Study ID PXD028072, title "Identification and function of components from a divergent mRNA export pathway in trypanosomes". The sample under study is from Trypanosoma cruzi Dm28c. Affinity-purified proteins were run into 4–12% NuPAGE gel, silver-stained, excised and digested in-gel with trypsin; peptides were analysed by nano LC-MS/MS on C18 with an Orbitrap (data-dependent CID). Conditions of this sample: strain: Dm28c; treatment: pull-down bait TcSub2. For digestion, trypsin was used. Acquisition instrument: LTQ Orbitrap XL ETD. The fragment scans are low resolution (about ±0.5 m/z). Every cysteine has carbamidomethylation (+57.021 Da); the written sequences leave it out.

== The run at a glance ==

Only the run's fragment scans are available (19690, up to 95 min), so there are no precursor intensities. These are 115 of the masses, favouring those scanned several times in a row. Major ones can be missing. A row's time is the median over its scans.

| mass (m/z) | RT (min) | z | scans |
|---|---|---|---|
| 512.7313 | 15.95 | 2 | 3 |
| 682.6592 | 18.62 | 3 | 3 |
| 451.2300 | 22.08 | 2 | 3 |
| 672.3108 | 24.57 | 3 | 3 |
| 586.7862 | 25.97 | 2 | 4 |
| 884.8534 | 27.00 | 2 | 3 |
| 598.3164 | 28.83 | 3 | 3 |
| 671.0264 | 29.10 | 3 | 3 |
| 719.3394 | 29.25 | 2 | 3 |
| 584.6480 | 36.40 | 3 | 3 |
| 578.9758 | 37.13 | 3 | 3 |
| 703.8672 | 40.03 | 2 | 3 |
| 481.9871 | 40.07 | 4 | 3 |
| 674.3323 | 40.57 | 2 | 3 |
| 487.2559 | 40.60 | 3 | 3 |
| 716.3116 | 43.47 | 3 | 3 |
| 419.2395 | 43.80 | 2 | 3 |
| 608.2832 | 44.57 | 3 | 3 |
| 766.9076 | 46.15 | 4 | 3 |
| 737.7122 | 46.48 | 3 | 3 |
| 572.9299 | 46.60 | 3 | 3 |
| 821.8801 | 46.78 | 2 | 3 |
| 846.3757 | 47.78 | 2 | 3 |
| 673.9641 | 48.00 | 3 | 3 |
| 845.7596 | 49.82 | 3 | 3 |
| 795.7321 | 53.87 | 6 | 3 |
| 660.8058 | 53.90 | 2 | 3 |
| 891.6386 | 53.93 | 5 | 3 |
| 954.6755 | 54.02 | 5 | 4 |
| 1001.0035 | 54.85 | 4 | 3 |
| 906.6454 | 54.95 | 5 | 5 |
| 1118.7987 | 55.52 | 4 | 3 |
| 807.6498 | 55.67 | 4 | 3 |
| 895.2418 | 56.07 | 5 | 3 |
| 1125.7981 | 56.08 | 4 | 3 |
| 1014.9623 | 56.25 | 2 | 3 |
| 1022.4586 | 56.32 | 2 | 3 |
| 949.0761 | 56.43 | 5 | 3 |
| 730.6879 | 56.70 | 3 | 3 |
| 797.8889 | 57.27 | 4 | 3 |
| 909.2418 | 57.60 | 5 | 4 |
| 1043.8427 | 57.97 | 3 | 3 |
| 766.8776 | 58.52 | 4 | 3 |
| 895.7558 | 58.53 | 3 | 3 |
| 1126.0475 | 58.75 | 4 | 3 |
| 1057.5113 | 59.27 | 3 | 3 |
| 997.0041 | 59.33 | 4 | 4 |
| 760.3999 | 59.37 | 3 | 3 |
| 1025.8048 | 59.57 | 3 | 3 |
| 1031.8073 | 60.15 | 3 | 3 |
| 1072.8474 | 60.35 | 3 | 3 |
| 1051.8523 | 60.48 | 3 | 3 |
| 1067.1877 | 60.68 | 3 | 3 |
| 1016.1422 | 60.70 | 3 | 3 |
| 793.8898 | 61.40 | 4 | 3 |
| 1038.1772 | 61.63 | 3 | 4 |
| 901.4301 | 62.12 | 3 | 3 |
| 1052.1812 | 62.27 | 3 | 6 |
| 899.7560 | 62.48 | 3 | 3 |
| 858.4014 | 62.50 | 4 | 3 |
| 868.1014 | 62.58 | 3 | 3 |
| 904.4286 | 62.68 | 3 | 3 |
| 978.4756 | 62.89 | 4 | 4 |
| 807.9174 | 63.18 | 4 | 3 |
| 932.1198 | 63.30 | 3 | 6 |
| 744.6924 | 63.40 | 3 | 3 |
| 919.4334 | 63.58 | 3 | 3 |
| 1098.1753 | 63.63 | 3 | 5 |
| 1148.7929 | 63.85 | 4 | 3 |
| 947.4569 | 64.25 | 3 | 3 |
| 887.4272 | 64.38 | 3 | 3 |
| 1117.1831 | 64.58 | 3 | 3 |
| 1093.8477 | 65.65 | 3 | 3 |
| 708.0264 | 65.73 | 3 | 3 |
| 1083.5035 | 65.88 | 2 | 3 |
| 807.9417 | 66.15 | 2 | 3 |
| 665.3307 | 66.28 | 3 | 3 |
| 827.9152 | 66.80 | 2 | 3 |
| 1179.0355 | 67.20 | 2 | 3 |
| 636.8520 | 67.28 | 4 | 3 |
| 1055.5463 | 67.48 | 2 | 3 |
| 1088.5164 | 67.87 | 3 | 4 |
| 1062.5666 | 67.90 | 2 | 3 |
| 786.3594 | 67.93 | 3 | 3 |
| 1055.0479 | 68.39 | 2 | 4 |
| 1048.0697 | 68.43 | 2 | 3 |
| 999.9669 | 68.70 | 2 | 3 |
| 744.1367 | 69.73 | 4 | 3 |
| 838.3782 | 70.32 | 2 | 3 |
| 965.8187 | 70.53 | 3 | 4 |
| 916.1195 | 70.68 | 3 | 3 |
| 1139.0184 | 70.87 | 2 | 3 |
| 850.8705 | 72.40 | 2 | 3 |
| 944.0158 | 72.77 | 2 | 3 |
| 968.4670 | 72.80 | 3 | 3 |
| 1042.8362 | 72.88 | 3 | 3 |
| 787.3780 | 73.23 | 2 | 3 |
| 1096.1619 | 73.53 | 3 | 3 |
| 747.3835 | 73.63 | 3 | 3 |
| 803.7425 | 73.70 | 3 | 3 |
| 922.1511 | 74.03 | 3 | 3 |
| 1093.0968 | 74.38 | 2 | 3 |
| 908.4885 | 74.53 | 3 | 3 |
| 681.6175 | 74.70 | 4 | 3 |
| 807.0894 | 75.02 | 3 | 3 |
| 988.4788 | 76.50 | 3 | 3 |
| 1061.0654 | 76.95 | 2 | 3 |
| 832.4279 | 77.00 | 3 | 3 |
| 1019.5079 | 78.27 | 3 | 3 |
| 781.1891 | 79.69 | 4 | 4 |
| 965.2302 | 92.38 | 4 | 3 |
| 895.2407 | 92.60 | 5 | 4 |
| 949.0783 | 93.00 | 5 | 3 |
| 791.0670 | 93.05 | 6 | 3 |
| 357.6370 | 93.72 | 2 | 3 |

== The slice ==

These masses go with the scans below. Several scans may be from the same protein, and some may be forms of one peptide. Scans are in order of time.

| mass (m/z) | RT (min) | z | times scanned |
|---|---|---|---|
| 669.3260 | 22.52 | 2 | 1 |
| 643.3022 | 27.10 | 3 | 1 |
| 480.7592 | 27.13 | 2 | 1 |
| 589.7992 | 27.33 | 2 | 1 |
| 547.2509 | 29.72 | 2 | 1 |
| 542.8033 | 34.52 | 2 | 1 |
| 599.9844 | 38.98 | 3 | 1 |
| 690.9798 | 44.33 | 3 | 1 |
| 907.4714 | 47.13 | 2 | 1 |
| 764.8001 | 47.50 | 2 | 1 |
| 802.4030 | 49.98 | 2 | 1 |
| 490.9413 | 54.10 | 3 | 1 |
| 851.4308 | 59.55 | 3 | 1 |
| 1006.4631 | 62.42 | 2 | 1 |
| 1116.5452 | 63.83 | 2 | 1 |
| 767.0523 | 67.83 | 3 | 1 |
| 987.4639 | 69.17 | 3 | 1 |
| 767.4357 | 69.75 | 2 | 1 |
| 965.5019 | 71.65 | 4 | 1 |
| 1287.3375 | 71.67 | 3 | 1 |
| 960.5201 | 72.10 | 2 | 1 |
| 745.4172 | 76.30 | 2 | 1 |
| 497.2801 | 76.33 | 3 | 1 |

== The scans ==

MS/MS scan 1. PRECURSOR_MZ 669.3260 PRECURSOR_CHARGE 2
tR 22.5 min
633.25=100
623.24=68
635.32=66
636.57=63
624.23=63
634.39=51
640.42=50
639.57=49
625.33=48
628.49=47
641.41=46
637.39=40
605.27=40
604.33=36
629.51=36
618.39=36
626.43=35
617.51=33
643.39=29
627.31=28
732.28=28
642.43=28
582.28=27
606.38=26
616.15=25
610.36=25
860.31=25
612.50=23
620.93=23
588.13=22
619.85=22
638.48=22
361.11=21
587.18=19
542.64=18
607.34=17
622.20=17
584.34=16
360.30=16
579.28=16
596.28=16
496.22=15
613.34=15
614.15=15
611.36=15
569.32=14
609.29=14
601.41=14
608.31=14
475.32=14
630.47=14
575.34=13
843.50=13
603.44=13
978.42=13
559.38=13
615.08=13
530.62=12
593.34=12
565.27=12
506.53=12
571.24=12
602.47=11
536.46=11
Peptide candidates:
- NYTVQKEDQGR (confidence 90%)
Protein: Uncharacterized protein (TCDM_02643, V5BQQ6)
Fragment annotation: 360.30: y3+ | 361.11: b3-H2O+ | 475.32: y4+ | 604.33: y5+ | 612.50: y10++ | 732.28: y6+ | 860.31: y7+ | 978.42: b8+

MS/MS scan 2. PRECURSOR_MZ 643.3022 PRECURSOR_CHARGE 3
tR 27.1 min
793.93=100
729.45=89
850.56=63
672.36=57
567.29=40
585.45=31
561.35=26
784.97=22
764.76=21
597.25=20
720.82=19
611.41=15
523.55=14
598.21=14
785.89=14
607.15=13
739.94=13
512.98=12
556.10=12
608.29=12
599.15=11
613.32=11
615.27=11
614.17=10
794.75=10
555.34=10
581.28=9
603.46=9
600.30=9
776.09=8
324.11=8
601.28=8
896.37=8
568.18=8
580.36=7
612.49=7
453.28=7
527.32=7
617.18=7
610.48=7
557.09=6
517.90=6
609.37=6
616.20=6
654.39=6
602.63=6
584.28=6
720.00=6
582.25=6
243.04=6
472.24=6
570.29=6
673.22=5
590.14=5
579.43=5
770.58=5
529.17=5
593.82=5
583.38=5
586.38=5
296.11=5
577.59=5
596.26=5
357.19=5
Peptide candidates:
- EVIENSSPEMQESHRR (confidence 90%)
Protein: a variant or close relative of WW domain-containing protein (C4B63_31g100, A0A2V2VAF0)
Fragment annotation: 324.11: b3-H2O+ | 453.28: b4-H2O+ | 555.34: y4+ | 567.29: y14+++ or b5-H2O+ | 654.39: b6-H2O+ | 672.36: b6+ or y11++ | 729.45: y12++ | 784.97: y13-H2O++ | 793.93: y13++ | 850.56: y14++

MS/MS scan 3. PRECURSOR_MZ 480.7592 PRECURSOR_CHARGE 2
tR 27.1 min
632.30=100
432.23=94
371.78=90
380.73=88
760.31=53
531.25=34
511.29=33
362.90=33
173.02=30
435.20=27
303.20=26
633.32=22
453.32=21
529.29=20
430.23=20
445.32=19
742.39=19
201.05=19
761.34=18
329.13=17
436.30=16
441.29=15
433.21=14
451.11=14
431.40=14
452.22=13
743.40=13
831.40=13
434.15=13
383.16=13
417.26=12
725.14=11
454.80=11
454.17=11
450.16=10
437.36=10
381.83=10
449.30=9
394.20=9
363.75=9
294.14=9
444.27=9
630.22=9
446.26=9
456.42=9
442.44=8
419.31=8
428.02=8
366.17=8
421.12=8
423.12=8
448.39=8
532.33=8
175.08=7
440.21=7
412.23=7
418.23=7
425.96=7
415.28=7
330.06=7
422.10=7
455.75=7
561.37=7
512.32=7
Peptide candidates:
- SLQTVEQR (confidence 95%)
Protein: a variant or close relative of WW domain-containing protein (C4B63_31g100, A0A2V2VAF0)
Fragment annotation: 173.02: a2+ | 175.08: y1+ | 201.05: b2+ | 303.20: y2+ | 329.13: b3+ | 371.78: y6-H2O++ | 380.73: y6++ | 412.23: b4-H2O+ | 415.28: y3-NH3+ | 430.23: b4+ | 432.23: y3+ | 433.21: y3+ isotope | 511.29: b5-H2O+ | 529.29: b5+ | 531.25: y4+ | 532.33: y4+ isotope | 632.30: y5+ | 633.32: y5+ isotope | 742.39: y6-H2O+ | 760.31: y6+ | 761.34: y6+ isotope

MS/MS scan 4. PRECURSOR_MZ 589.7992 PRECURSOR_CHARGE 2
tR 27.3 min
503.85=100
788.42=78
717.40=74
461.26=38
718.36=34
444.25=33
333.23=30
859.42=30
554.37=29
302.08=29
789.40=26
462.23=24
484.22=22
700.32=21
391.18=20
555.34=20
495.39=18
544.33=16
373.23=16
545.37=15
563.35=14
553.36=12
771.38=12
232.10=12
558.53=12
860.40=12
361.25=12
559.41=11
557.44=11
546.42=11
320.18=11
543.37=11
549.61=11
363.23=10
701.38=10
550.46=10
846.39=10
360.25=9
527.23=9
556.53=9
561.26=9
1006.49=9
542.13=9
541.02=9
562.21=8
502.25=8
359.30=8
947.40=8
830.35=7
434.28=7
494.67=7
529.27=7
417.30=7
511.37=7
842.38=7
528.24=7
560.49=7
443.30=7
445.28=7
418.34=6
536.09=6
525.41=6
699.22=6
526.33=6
Peptide candidates:
- ATFAAQQQTGR (confidence 99%)
Protein: WW domain-containing protein (C4B63_31g100, A0A2V2VAF0)
Fragment annotation: 232.10: y2+ | 302.08: b3-H2O+ | 320.18: b3+ | 333.23: y3+ | 359.30: y6++ | 363.23: a4+ | 373.23: b4-H2O+ | 391.18: b4+ | 434.28: a5+ | 443.30: y4-H2O+ | 444.25: b5-H2O+ or y4-NH3+ | 461.26: y4+ | 503.85: y9++ | 554.37: y10++ | 700.32: b7-H2O+ or y6-NH3+ | 717.40: y6+ | 771.38: y7-NH3+ | 788.42: y7+ | 789.40: y7+ isotope | 842.38: y8-NH3+ | 846.39: b8+ | 859.42: y8+ | 860.40: y8+ isotope | 947.40: b9+ | 1006.49: y9+

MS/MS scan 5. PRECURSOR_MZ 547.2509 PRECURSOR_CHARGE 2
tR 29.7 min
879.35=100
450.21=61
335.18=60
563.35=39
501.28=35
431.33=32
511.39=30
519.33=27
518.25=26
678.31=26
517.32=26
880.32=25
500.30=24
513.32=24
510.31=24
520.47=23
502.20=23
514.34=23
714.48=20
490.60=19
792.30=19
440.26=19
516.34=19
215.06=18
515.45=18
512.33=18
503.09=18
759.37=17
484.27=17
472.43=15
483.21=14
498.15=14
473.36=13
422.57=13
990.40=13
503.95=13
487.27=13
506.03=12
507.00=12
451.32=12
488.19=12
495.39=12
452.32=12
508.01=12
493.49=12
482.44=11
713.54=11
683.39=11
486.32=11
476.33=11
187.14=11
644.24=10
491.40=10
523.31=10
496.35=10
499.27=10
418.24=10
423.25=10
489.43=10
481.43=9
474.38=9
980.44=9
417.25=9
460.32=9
Peptide candidates:
- LTSNDIDCR (confidence 99%)
Protein: Uncharacterized protein (TCDM_02643, V5BQQ6)
Fragment annotation: 187.14: a2+ | 215.06: b2+ | 335.18: y2+ | 431.33: y7-H2O++ | 440.26: y7++ | 450.21: y3+ | 451.32: y3+ isotope | 513.32: b5-H2O+ | 563.35: y4+ | 678.31: y5+ | 759.37: b7+ | 792.30: y6+ | 879.35: y7+ | 880.32: y7+ isotope | 980.44: y8+

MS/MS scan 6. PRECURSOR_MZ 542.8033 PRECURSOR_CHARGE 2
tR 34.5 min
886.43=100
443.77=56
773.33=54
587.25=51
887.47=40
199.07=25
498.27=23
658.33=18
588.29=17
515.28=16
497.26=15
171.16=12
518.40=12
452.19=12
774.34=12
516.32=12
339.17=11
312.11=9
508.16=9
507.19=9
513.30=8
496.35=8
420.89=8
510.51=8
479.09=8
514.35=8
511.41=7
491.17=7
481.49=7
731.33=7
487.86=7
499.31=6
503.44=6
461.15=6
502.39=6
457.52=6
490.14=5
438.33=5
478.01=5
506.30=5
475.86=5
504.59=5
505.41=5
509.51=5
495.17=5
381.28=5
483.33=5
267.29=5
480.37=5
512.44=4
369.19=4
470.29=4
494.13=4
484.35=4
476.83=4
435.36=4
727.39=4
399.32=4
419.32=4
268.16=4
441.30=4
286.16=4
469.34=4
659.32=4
Peptide candidates: none found

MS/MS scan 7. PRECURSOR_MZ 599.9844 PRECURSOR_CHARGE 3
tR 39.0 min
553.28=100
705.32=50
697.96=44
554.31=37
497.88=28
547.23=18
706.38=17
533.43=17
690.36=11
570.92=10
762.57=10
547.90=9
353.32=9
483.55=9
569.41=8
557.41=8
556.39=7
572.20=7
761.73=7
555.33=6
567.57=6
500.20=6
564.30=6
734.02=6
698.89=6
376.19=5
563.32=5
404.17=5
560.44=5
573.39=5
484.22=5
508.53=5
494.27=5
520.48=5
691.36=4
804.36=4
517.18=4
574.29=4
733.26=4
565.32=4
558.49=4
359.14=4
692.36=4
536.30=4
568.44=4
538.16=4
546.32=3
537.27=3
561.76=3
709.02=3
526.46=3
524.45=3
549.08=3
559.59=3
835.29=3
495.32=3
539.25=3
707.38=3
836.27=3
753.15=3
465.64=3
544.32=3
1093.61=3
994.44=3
Peptide candidates:
- AGFGAPVKEHVPNATFR (confidence 90%)
Protein: WW domain-containing protein (C4B63_31g100, A0A2V2VAF0)
Fragment annotation: 353.32: y6++ | 404.17: b5+ | 494.27: y4+ | 497.88: b10++ | 547.23: b11++ | 697.96: y12++ | 705.32: y6+ | 706.38: y6+ isotope | 804.36: y7+ | 994.44: b10+ | 1093.61: b11+

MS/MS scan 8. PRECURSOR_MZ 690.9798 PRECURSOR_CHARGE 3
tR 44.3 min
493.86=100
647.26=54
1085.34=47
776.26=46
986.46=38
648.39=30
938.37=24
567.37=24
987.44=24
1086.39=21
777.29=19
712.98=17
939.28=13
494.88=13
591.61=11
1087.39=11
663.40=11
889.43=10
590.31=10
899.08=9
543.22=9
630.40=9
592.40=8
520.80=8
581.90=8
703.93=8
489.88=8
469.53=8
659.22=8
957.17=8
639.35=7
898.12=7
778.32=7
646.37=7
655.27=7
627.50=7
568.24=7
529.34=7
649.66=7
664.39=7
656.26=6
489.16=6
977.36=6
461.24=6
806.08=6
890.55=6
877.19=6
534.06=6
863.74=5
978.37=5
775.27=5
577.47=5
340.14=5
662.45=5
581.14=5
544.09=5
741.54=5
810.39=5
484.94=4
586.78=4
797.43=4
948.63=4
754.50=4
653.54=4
Peptide candidates:
- KDEGSEEYFPIEGENATR (confidence 99%)
Protein: Uncharacterized protein (TCDM_02643, V5BQQ6)
Fragment annotation: 461.24: y4+ | 493.86: y9++ | 543.22: b9++ | 567.37: y10++ | 590.31: y5+ | 591.61: b10++ | 646.37: b6+ | 647.26: y6+ | 703.93: b12-H2O++ | 712.98: b12++ | 775.27: b7+ | 776.26: y7+ | 777.29: y7+ isotope | 889.43: y8+ | 890.55: y8+ isotope | 938.37: b8+ | 939.28: b8+ isotope | 986.46: y9+ | 987.44: y9+ isotope | 1085.34: b9+ | 1086.39: b9+ isotope

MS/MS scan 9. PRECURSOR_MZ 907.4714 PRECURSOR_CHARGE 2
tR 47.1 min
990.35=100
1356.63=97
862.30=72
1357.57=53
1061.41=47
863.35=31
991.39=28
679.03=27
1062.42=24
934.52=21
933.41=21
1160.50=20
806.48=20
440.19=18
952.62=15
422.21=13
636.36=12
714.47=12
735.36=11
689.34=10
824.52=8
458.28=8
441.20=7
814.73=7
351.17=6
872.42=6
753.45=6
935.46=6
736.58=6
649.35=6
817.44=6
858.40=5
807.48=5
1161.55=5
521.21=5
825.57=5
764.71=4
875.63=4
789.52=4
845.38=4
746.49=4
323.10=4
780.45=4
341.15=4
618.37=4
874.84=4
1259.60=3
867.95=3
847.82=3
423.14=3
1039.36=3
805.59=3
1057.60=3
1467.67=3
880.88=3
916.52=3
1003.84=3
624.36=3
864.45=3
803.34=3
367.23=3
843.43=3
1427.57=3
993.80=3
Peptide candidates:
- SVVTAPVVAGAPECESIK (confidence 99%)
Protein: Uncharacterized protein (TCDM_02643, V5BQQ6)
Fragment annotation: 440.19: b5-H2O+ | 441.20: b5-H2O+ isotope | 618.37: y5-H2O+ | 636.36: y5+ or b7-H2O+ | 679.03: y13++ | 714.47: y14++ | 735.36: b8-H2O+ | 753.45: b8+ | 806.48: b9-H2O+ | 807.48: b9-H2O+ isotope | 824.52: b9+ | 825.57: b9+ isotope | 845.38: y7-NH3+ | 862.30: y7+ | 863.35: y7+ isotope | 916.52: y8-NH3+ | 933.41: y8+ | 934.52: b11-H2O+ | 935.46: b11-H2O+ isotope | 952.62: b11+ | 990.35: y9+ | 991.39: y9+ isotope | 1061.41: y10+ | 1062.42: y10+ isotope | 1160.50: y11+ | 1161.55: y11+ isotope | 1259.60: y12+ | 1356.63: y13+ | 1357.57: y13+ isotope | 1427.57: y14+ | 1467.67: b15+

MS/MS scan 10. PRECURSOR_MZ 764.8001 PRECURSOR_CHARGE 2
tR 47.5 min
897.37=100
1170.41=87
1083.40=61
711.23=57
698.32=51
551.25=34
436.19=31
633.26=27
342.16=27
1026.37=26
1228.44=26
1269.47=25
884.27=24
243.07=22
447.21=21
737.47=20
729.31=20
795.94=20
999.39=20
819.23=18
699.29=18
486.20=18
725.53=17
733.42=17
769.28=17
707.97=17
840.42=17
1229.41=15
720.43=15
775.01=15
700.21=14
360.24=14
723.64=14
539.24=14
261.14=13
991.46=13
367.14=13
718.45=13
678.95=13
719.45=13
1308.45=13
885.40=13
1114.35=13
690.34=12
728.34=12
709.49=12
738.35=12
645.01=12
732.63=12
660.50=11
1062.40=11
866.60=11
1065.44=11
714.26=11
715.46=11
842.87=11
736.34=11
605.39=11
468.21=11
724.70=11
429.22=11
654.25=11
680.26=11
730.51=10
Peptide candidates:
- NGENDDDAFDGFGR (confidence 99%)
Protein: a variant or close relative of WW domain-containing protein (C4B63_31g100, A0A2V2VAF0)
Fragment annotation: 436.19: y4+ | 551.25: y5+ | 680.26: y6-H2O+ | 698.32: y6+ | 699.29: y6+ isotope | 707.97: y13++ | 769.28: y7+ | 884.27: y8+ | 885.40: y8+ isotope | 999.39: y9+ | 1114.35: y10+ | 1228.44: y11+ | 1229.41: y11+ isotope | 1269.47: a12+

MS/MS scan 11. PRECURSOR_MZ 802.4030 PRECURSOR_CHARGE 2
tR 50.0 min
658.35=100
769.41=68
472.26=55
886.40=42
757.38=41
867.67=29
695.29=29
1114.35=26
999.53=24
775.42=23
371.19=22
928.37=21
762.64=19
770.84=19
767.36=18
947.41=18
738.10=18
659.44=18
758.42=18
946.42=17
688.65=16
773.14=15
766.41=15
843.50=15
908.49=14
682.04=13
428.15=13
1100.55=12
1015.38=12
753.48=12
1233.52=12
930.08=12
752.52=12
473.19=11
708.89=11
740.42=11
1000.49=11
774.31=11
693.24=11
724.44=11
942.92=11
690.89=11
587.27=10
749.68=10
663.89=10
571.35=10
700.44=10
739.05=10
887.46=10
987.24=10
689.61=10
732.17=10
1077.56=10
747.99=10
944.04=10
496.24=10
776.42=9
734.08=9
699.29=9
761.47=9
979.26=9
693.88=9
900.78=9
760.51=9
Peptide candidates:
- EVDCTIEVSVTPVR (confidence 99%)
Protein: Uncharacterized protein (TCDM_02643, V5BQQ6)
Fragment annotation: 371.19: y3+ | 472.26: y4+ | 473.19: y4+ isotope | 571.35: y5+ | 587.27: b5-H2O+ | 658.35: y6+ | 659.44: y6+ isotope | 740.42: y7-NH3+ | 757.38: y7+ | 758.42: y7+ isotope | 886.40: y8+ | 887.46: y8+ isotope | 928.37: b8-H2O+ | 946.42: b8+ | 999.53: y9+ | 1000.49: y9+ isotope | 1015.38: b9-H2O+ | 1100.55: y10+ | 1233.52: b11+

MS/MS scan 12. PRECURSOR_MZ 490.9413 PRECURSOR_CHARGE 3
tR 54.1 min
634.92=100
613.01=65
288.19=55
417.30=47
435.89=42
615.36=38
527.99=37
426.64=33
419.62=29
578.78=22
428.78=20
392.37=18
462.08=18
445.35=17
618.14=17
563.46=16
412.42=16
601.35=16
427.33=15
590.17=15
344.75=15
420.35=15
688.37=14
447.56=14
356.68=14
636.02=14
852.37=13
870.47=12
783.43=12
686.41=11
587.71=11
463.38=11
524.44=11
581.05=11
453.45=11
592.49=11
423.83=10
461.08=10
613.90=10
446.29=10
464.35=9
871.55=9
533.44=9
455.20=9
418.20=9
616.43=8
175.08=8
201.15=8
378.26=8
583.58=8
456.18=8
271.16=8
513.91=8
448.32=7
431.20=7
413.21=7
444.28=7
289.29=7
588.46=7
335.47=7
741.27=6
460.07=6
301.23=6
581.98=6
Peptide candidates:
- MRVDLPASIAELR (confidence 99%)
Protein: WW domain-containing protein (C4B63_31g100, A0A2V2VAF0)
Fragment annotation: 175.08: y1+ | 288.19: y2+ or b2+ | 301.23: y5++ | 344.75: y6++ | 356.68: b6++ | 392.37: b7++ | 417.30: y3+ | 418.20: y3+ isotope | 426.64: b8-H2O++ | 428.78: y8++ | 435.89: b8++ | 527.99: b10++ | 592.49: y11++ or b11++ | 601.35: y5+ | 615.36: b5+ | 616.43: b5+ isotope | 688.37: y6+ | 783.43: b7+ | 870.47: b8+

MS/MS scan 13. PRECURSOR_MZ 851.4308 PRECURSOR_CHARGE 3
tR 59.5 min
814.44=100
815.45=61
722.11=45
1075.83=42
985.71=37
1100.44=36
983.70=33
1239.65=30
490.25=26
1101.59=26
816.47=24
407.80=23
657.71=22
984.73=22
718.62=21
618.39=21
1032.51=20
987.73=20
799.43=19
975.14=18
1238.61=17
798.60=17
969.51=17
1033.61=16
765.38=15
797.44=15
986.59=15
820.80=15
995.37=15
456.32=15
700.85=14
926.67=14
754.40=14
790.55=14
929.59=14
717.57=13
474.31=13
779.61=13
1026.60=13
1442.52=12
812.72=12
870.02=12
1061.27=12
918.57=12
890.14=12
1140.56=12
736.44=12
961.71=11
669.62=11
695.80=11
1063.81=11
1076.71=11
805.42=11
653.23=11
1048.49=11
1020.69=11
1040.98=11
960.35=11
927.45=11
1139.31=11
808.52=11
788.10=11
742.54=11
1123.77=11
Peptide candidates:
- SMAIAINNPNLVTIDGNPVQGEER (confidence 99%)
Protein: Uncharacterized protein (TCDM_02643, V5BQQ6)
Fragment annotation: 456.32: b5-H2O+ | 474.31: b5+ | 490.25: y4+ | 618.39: y5+ | 657.71: y12++ | 717.57: y6+ | 797.44: b8-H2O+ or y7-NH3+ | 814.44: y7+ | 820.80: y15++ | 918.57: b18++ | 926.67: y17++ | 983.70: y18++ | 985.71: y9+ | 986.59: y9+ isotope | 1026.60: b10+ | 1075.83: y20++ | 1100.44: y10+ | 1101.59: y10+ isotope | 1238.61: b12+

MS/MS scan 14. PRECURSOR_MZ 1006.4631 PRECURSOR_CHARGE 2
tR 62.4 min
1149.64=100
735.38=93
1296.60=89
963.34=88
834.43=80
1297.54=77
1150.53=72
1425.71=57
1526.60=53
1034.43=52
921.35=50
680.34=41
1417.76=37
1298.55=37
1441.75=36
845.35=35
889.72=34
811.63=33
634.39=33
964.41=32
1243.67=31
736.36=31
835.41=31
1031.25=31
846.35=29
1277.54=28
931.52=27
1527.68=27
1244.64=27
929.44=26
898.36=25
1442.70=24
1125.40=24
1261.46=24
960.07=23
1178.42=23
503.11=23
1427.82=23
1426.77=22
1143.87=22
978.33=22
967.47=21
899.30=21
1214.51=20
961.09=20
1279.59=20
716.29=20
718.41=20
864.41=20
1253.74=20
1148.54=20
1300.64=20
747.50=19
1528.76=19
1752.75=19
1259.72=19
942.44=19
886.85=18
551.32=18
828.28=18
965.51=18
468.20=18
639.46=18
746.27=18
Peptide candidates:
- ENELTEFDAEVTMENLK (confidence 99%)
Protein: Uncharacterized protein (TCDM_02643, V5BQQ6)
Fragment annotation: 468.20: b4-H2O+ | 503.11: y4+ | 634.39: y5+ | 716.29: b6+ | 718.41: y6-NH3+ | 735.38: y6+ | 736.36: y6+ isotope | 834.43: y7+ | 835.41: y7+ isotope | 845.35: b7-H2O+ | 963.34: y8+ | 964.41: y8+ isotope | 978.33: b8+ | 1034.43: y9+ | 1149.64: y10+ | 1150.53: y10+ isotope | 1178.42: b10+ | 1277.54: b11+ | 1279.59: y11-NH3+ | 1296.60: y11+ | 1297.54: y11+ isotope | 1425.71: y12+ | 1426.77: y12+ isotope | 1526.60: y13+ | 1527.68: y13+ isotope | 1752.75: b15+

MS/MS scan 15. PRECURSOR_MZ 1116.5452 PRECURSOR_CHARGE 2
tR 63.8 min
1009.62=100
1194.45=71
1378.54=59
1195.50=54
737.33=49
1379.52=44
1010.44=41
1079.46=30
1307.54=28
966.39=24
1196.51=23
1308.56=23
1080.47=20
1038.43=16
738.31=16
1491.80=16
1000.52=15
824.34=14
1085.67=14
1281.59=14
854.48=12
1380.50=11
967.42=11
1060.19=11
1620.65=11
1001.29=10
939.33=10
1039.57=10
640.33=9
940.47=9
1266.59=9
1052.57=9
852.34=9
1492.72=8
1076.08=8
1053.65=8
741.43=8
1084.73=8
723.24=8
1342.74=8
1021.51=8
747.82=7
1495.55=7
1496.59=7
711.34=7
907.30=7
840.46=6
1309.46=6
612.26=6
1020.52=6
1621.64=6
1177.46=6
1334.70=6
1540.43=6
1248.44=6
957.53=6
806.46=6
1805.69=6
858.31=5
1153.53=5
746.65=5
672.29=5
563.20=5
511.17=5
Peptide candidates:
- ITPDGQEIAIDINDPWSGYK (confidence 99%)
Protein: Uncharacterized protein (TCDM_02643, V5BQQ6)
Fragment annotation: 612.26: b6+ | 640.33: y5+ | 723.24: b7-H2O+ | 737.33: y6+ | 738.31: y6+ isotope | 741.43: b7+ | 852.34: y7+ | 854.48: b8+ | 907.30: b9-H2O+ | 966.39: y8+ | 967.42: y8+ isotope | 1000.52: y18-H2O++ | 1009.62: y18++ | 1020.52: b10-H2O+ | 1021.51: b10-NH3+ | 1038.43: b10+ | 1039.57: b10+ isotope | 1060.19: y19++ | 1079.46: y9+ | 1080.47: y9+ isotope | 1153.53: b11+ | 1177.46: y10-NH3+ | 1194.45: y10+ | 1195.50: y10+ isotope | 1248.44: b12-H2O+ | 1266.59: b12+ | 1307.54: y11+ | 1308.56: y11+ isotope | 1378.54: y12+ | 1379.52: y12+ isotope | 1491.80: y13+ | 1492.72: y13+ isotope | 1495.55: b14+ | 1496.59: b14+ isotope | 1620.65: y14+ | 1621.64: y14+ isotope | 1805.69: y16+

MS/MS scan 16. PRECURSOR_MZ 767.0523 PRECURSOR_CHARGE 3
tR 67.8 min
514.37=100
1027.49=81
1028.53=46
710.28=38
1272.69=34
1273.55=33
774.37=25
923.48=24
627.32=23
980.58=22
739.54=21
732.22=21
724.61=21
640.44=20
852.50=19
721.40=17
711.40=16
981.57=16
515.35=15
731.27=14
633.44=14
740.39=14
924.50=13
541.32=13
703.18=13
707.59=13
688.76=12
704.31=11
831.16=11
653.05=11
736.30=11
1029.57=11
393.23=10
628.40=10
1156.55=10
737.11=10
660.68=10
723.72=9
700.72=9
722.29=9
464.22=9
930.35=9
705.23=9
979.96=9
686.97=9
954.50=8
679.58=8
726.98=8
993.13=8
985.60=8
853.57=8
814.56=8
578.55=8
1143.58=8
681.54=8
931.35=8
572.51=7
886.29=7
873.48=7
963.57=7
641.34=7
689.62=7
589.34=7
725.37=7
Peptide candidates:
- SPQDIVVLAGYEPGVFYAAM(ox)R (confidence 99%)
Protein: WW domain-containing protein (C4B63_31g100, A0A2V2VAF0)
Fragment annotation: 393.23: y3+ | 464.22: y4+ | 514.37: y9++ | 541.32: b5+ | 572.51: b11++ | 627.32: y5+ | 628.40: y5+ isotope | 640.44: b6+ | 641.34: b6+ isotope | 660.68: y11++ | 688.76: y12++ | 721.40: b7-H2O+ | 722.29: b7-H2O+ isotope | 724.61: y13++ | 739.54: b7+ | 774.37: y6+ | 852.50: b8+ | 853.57: b8+ isotope | 873.48: y7+ | 923.48: b9+ | 924.50: b9+ isotope | 930.35: y8+ | 963.57: b10-NH3+ | 980.58: b10+ | 981.57: b10+ isotope | 1027.49: y9+ | 1028.53: y9+ isotope | 1143.58: b11+ | 1156.55: y10+ | 1272.69: b12+ | 1273.55: b12+ isotope

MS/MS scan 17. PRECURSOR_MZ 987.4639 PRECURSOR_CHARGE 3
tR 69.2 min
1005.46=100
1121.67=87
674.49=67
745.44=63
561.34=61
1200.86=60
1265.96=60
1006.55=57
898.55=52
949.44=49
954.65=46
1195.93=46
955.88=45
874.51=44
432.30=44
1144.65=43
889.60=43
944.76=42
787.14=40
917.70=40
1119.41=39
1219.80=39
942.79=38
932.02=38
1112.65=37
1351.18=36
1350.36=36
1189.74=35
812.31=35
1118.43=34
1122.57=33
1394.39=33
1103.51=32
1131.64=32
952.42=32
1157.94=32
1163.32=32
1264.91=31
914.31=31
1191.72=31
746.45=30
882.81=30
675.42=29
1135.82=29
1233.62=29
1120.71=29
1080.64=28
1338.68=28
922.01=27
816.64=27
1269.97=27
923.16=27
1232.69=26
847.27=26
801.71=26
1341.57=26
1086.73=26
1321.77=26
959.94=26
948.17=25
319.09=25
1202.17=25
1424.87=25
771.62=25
Peptide candidates: not identified

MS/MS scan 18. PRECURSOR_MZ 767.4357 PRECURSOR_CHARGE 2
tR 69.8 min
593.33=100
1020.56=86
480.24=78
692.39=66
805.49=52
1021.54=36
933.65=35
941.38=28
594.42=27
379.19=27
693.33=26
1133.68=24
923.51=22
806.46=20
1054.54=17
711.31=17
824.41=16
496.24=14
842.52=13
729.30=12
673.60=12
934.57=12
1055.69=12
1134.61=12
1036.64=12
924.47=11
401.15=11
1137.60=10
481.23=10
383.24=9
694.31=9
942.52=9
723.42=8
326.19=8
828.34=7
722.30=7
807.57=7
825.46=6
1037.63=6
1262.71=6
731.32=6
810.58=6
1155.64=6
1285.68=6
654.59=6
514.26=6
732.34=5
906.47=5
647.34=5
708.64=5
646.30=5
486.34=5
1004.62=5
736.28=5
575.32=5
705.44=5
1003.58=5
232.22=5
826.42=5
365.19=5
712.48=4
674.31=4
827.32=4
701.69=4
Peptide candidates:
- IGTELSQLVLTFGR (confidence 99%)
Protein: WW domain-containing protein (C4B63_31g100, A0A2V2VAF0)
Fragment annotation: 232.22: y2+ | 379.19: y3+ | 383.24: b4-H2O+ | 401.15: b4+ | 480.24: y4+ | 481.23: y4+ isotope | 486.34: a5+ | 496.24: b5-H2O+ | 514.26: b5+ | 575.32: y5-H2O+ | 593.33: y5+ | 594.42: y5+ isotope | 673.60: y12-H2O++ | 674.31: y6-H2O+ | 692.39: y6+ | 693.33: y6+ isotope | 711.31: b7-H2O+ | 729.30: b7+ | 805.49: y7+ | 806.46: y7+ isotope | 824.41: b8-H2O+ | 842.52: b8+ | 923.51: b9-H2O+ | 933.65: y8+ | 934.57: y8+ isotope | 941.38: b9+ | 942.52: b9+ isotope | 1003.58: y9-NH3+ | 1020.56: y9+ | 1021.54: y9+ isotope | 1036.64: b10-H2O+ | 1054.54: b10+ | 1055.69: b10+ isotope | 1133.68: y10+ | 1134.61: y10+ isotope | 1137.60: b11-H2O+ | 1155.64: b11+ | 1262.71: y11+ | 1285.68: b12-NH3+

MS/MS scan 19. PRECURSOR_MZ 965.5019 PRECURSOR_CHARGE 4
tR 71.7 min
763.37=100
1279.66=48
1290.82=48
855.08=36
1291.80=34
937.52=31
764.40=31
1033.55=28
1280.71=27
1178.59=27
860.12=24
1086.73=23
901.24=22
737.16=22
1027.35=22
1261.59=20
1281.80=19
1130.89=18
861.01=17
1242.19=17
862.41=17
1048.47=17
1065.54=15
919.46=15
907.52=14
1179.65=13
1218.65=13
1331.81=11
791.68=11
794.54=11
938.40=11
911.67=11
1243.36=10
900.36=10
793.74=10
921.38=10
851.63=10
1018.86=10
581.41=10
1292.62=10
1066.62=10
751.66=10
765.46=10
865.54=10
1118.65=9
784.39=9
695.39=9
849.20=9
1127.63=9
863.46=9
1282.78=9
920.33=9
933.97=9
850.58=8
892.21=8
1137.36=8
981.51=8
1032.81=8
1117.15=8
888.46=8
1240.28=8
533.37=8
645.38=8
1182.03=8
Peptide candidates:
- LTPSAPEQIQITPPITPSPCVVLQLDNSVPEGMTTK (confidence 90%)
Protein: WW domain-containing protein (C4B63_31g100, A0A2V2VAF0)
Fragment annotation: 533.37: b10++ | 763.37: y7+ | 764.40: y7+ isotope | 862.41: y8+ | 863.46: y8+ isotope | 919.46: b9-H2O+ | 920.33: b9-H2O+ isotope | 937.52: b9+ | 938.40: b9+ isotope | 1065.54: b10+ | 1066.62: b10+ isotope | 1086.73: y20++ | 1137.36: y21++ | 1178.59: b11+ or y11+ | 1242.19: y23++ | 1279.66: b12+ | 1280.71: b12+ isotope | 1290.82: y24++

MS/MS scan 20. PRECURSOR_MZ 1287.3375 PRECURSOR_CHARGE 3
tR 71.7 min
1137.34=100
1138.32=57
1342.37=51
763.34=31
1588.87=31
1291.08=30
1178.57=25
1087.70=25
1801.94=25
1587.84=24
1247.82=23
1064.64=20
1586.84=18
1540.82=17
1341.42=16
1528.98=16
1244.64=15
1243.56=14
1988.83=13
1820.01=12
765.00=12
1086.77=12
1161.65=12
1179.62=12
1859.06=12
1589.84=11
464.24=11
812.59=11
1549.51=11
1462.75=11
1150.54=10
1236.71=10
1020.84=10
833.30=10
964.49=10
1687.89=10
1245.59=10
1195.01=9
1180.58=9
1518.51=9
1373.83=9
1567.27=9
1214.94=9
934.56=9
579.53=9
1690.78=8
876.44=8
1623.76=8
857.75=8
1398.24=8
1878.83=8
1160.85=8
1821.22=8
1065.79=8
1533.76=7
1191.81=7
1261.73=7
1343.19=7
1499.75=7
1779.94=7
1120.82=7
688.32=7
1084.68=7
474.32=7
Relative to scan 19, the neutral mass is about 1.01 Da heavier. Shared peaks include that scan's y7+, y21++ and y24++.
Peptide candidates:
- LTPSAPEQIQITPPITPSPCVVLQLDN(deam)SVPEGMTTK (confidence 75%)
Protein: WW domain-containing protein (C4B63_31g100, A0A2V2VAF0), if the peptide is right
Fragment annotation: 763.34: y7+ | 1064.64: y10+ | 1065.79: y10+ isotope | 1137.34: y21++ | 1150.54: a11+ | 1161.65: b11-NH3+ or y11-H2O+ | 1178.57: b11+ | 1261.73: b12-H2O+ | 1291.08: y24++ | 1341.42: b25++ | 1398.24: y26++ | 1499.75: b28++ | 1533.76: y14+ | 1549.51: b29++ | 1586.84: b15+ | 1588.87: b30-H2O++ | 1687.89: b16+ | 1690.78: b32++ | 1988.83: y18+

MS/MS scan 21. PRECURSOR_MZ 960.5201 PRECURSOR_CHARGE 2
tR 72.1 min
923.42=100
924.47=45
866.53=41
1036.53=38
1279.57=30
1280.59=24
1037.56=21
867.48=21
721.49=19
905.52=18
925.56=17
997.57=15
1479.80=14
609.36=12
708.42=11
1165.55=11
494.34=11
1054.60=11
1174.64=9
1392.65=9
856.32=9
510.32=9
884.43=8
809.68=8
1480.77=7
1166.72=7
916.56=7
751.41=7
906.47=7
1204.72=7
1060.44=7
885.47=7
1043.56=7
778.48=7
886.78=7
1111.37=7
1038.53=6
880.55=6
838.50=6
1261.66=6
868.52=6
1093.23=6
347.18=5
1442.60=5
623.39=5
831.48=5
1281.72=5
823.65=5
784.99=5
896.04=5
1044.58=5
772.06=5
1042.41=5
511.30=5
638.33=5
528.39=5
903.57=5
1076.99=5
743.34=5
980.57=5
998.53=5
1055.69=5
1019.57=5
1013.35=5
Peptide candidates:
- VLDLSINEIGGTVDFLSK (confidence 99%)
Protein: Uncharacterized protein (TCDM_02643, V5BQQ6)
Fragment annotation: 347.18: y3+ | 494.34: y4+ | 510.32: b5-H2O+ | 528.39: b5+ | 609.36: y5+ | 623.39: b6-H2O+ | 708.42: y6+ | 856.32: a8+ | 866.53: y8+ | 884.43: b8+ | 905.52: y9-H2O+ | 923.42: y9+ | 924.47: y9+ isotope | 980.57: b9-NH3+ | 997.57: b9+ | 998.53: b9+ isotope | 1019.57: y10-NH3+ | 1036.53: y10+ | 1054.60: b10+ | 1055.69: b10+ isotope | 1165.55: y11+ | 1166.72: y11+ isotope | 1261.66: y12-H2O+ | 1279.57: y12+ | 1280.59: y12+ isotope | 1392.65: y13+ | 1479.80: y14+ | 1480.77: y14+ isotope

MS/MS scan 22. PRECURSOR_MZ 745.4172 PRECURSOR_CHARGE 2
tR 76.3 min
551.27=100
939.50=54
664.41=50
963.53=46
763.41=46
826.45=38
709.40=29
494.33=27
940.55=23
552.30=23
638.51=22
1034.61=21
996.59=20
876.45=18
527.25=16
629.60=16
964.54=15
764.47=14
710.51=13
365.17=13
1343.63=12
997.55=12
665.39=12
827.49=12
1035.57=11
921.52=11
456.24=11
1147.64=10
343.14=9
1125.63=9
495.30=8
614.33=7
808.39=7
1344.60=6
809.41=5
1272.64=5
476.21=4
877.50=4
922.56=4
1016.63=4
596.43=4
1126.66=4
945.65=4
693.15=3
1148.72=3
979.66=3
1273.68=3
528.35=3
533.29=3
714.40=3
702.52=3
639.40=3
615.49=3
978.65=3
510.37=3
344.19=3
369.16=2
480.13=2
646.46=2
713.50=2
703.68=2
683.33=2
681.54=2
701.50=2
Peptide candidates:
- DVQLASLVLGEFAK (confidence 99%)
Protein: WW domain-containing protein (C4B63_31g100, A0A2V2VAF0)
Fragment annotation: 343.14: b3+ | 365.17: y3+ | 456.24: b4+ | 476.21: y4-H2O+ | 494.33: y4+ | 495.30: y4+ isotope | 510.37: b5-NH3+ | 527.25: b5+ | 528.35: b5+ isotope | 533.29: y5-H2O+ | 551.27: y5+ | 552.30: y5+ isotope | 596.43: b6-H2O+ | 614.33: b6+ | 615.49: b6+ isotope | 638.51: y12++ | 664.41: y6+ | 665.39: y6+ isotope | 709.40: b7-H2O+ | 710.51: b7-H2O+ isotope | 763.41: y7+ | 764.47: y7+ isotope | 808.39: b8-H2O+ | 826.45: b8+ | 827.49: b8+ isotope | 876.45: y8+ | 877.50: y8+ isotope | 921.52: b9-H2O+ | 939.50: b9+ | 940.55: b9+ isotope | 945.65: y9-H2O+ | 963.53: y9+ | 964.54: y9+ isotope | 978.65: b10-H2O+ | 979.66: b10-NH3+ | 996.59: b10+ | 997.55: b10+ isotope | 1016.63: y10-H2O+ | 1034.61: y10+ | 1035.57: y10+ isotope | 1125.63: b11+ | 1126.66: b11+ isotope | 1147.64: y11+ | 1148.72: y11+ isotope | 1272.64: b12+ | 1273.68: b12+ isotope | 1343.63: b13+ | 1344.60: b13+ isotope

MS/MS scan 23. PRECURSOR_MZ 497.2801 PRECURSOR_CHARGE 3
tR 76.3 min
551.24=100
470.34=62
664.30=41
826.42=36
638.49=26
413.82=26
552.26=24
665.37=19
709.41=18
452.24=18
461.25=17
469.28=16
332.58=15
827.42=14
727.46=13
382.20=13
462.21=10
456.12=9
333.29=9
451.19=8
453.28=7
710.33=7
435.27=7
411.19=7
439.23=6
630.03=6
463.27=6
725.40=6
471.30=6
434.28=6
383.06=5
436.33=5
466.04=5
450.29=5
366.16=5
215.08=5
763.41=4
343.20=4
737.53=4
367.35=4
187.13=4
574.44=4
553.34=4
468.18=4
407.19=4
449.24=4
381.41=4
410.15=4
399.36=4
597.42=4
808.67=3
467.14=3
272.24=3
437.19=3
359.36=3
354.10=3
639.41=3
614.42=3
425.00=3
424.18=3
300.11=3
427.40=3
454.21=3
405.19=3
Same neutral mass as scan 22, in a different charge state and at about the same time. Shared peaks include scan 22's b3+, b4+, b8+, y5+, y6+, y7+ and y12++.
Peptide candidates:
- DVQLASLVLGEFAK (confidence 99%)
Protein: WW domain-containing protein (C4B63_31g100, A0A2V2VAF0)
Fragment annotation: 187.13: a2+ | 215.08: b2+ | 332.58: y6++ | 343.20: b3+ | 382.20: y7++ | 413.82: b8++ | 456.12: b4+ | 461.25: b9-H2O++ | 470.34: b9++ | 551.24: y5+ | 552.26: y5+ isotope | 574.44: y11++ | 638.49: y12++ | 664.30: y6+ | 665.37: y6+ isotope | 709.41: b7-H2O+ | 727.46: b7+ | 763.41: y7+ | 826.42: b8+ | 827.42: b8+ isotope

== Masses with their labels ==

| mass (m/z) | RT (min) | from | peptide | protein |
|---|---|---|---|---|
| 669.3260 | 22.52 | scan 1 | NYTVQKEDQGR | Uncharacterized protein (V5BQQ6) |
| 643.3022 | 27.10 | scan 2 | EVIENSSPEMQESHRR | a variant or close relative of WW domain-containing protein (A0A2V2VAF0) |
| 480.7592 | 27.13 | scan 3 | SLQTVEQR | a variant or close relative of WW domain-containing protein (A0A2V2VAF0) |
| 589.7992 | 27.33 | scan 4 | ATFAAQQQTGR | WW domain-containing protein (A0A2V2VAF0) |
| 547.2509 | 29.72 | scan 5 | LTSNDIDCR | Uncharacterized protein (V5BQQ6) |
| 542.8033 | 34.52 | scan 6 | not assigned | - |
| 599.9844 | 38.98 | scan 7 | AGFGAPVKEHVPNATFR | WW domain-containing protein (A0A2V2VAF0) |
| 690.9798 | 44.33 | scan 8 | KDEGSEEYFPIEGENATR | Uncharacterized protein (V5BQQ6) |
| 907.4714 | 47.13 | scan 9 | SVVTAPVVAGAPECESIK | Uncharacterized protein (V5BQQ6) |
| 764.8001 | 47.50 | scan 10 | NGENDDDAFDGFGR | a variant or close relative of WW domain-containing protein (A0A2V2VAF0) |
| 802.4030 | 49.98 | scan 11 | EVDCTIEVSVTPVR | Uncharacterized protein (V5BQQ6) |
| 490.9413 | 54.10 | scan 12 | MRVDLPASIAELR | WW domain-containing protein (A0A2V2VAF0) |
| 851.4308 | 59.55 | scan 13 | SMAIAINNPNLVTIDGNPVQGEER | Uncharacterized protein (V5BQQ6) |
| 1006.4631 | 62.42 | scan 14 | ENELTEFDAEVTMENLK | Uncharacterized protein (V5BQQ6) |
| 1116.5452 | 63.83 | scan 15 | ITPDGQEIAIDINDPWSGYK | Uncharacterized protein (V5BQQ6) |
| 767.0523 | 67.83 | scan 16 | SPQDIVVLAGYEPGVFYAAM(ox)R | WW domain-containing protein (A0A2V2VAF0) |
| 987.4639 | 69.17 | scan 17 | not assigned | - |
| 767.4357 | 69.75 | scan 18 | IGTELSQLVLTFGR | WW domain-containing protein (A0A2V2VAF0) |
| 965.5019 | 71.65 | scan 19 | LTPSAPEQIQITPPITPSPCVVLQLDNSVPEGMTTK | WW domain-containing protein (A0A2V2VAF0) |
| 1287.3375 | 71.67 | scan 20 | LTPSAPEQIQITPPITPSPCVVLQLDN(deam)SVPEGMTTK (uncertain) | WW domain-containing protein (A0A2V2VAF0), if the peptide is right |
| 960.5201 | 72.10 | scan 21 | VLDLSINEIGGTVDFLSK | Uncharacterized protein (V5BQQ6) |
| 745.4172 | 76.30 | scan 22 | DVQLASLVLGEFAK | WW domain-containing protein (A0A2V2VAF0) |
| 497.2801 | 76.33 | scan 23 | DVQLASLVLGEFAK | WW domain-containing protein (A0A2V2VAF0) |

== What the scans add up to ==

- Scans 1, 5, 8, 9, 11, 13, 14, 15 and 21: 9 peptides of Uncharacterized protein (TCDM_02643, V5BQQ6). These scans cover residues 47-81, 169-192, 484-512, 531-548, 580-597, 700-713 and 789-799 of its 914 residues.
- Scans 2, 3, 4, 7, 10, 12, 16, 18, 19, 22 and 23: 10 peptides of WW domain-containing protein (C4B63_31g100, A0A2V2VAF0) or of its close relatives. Scan 20 may belong here too.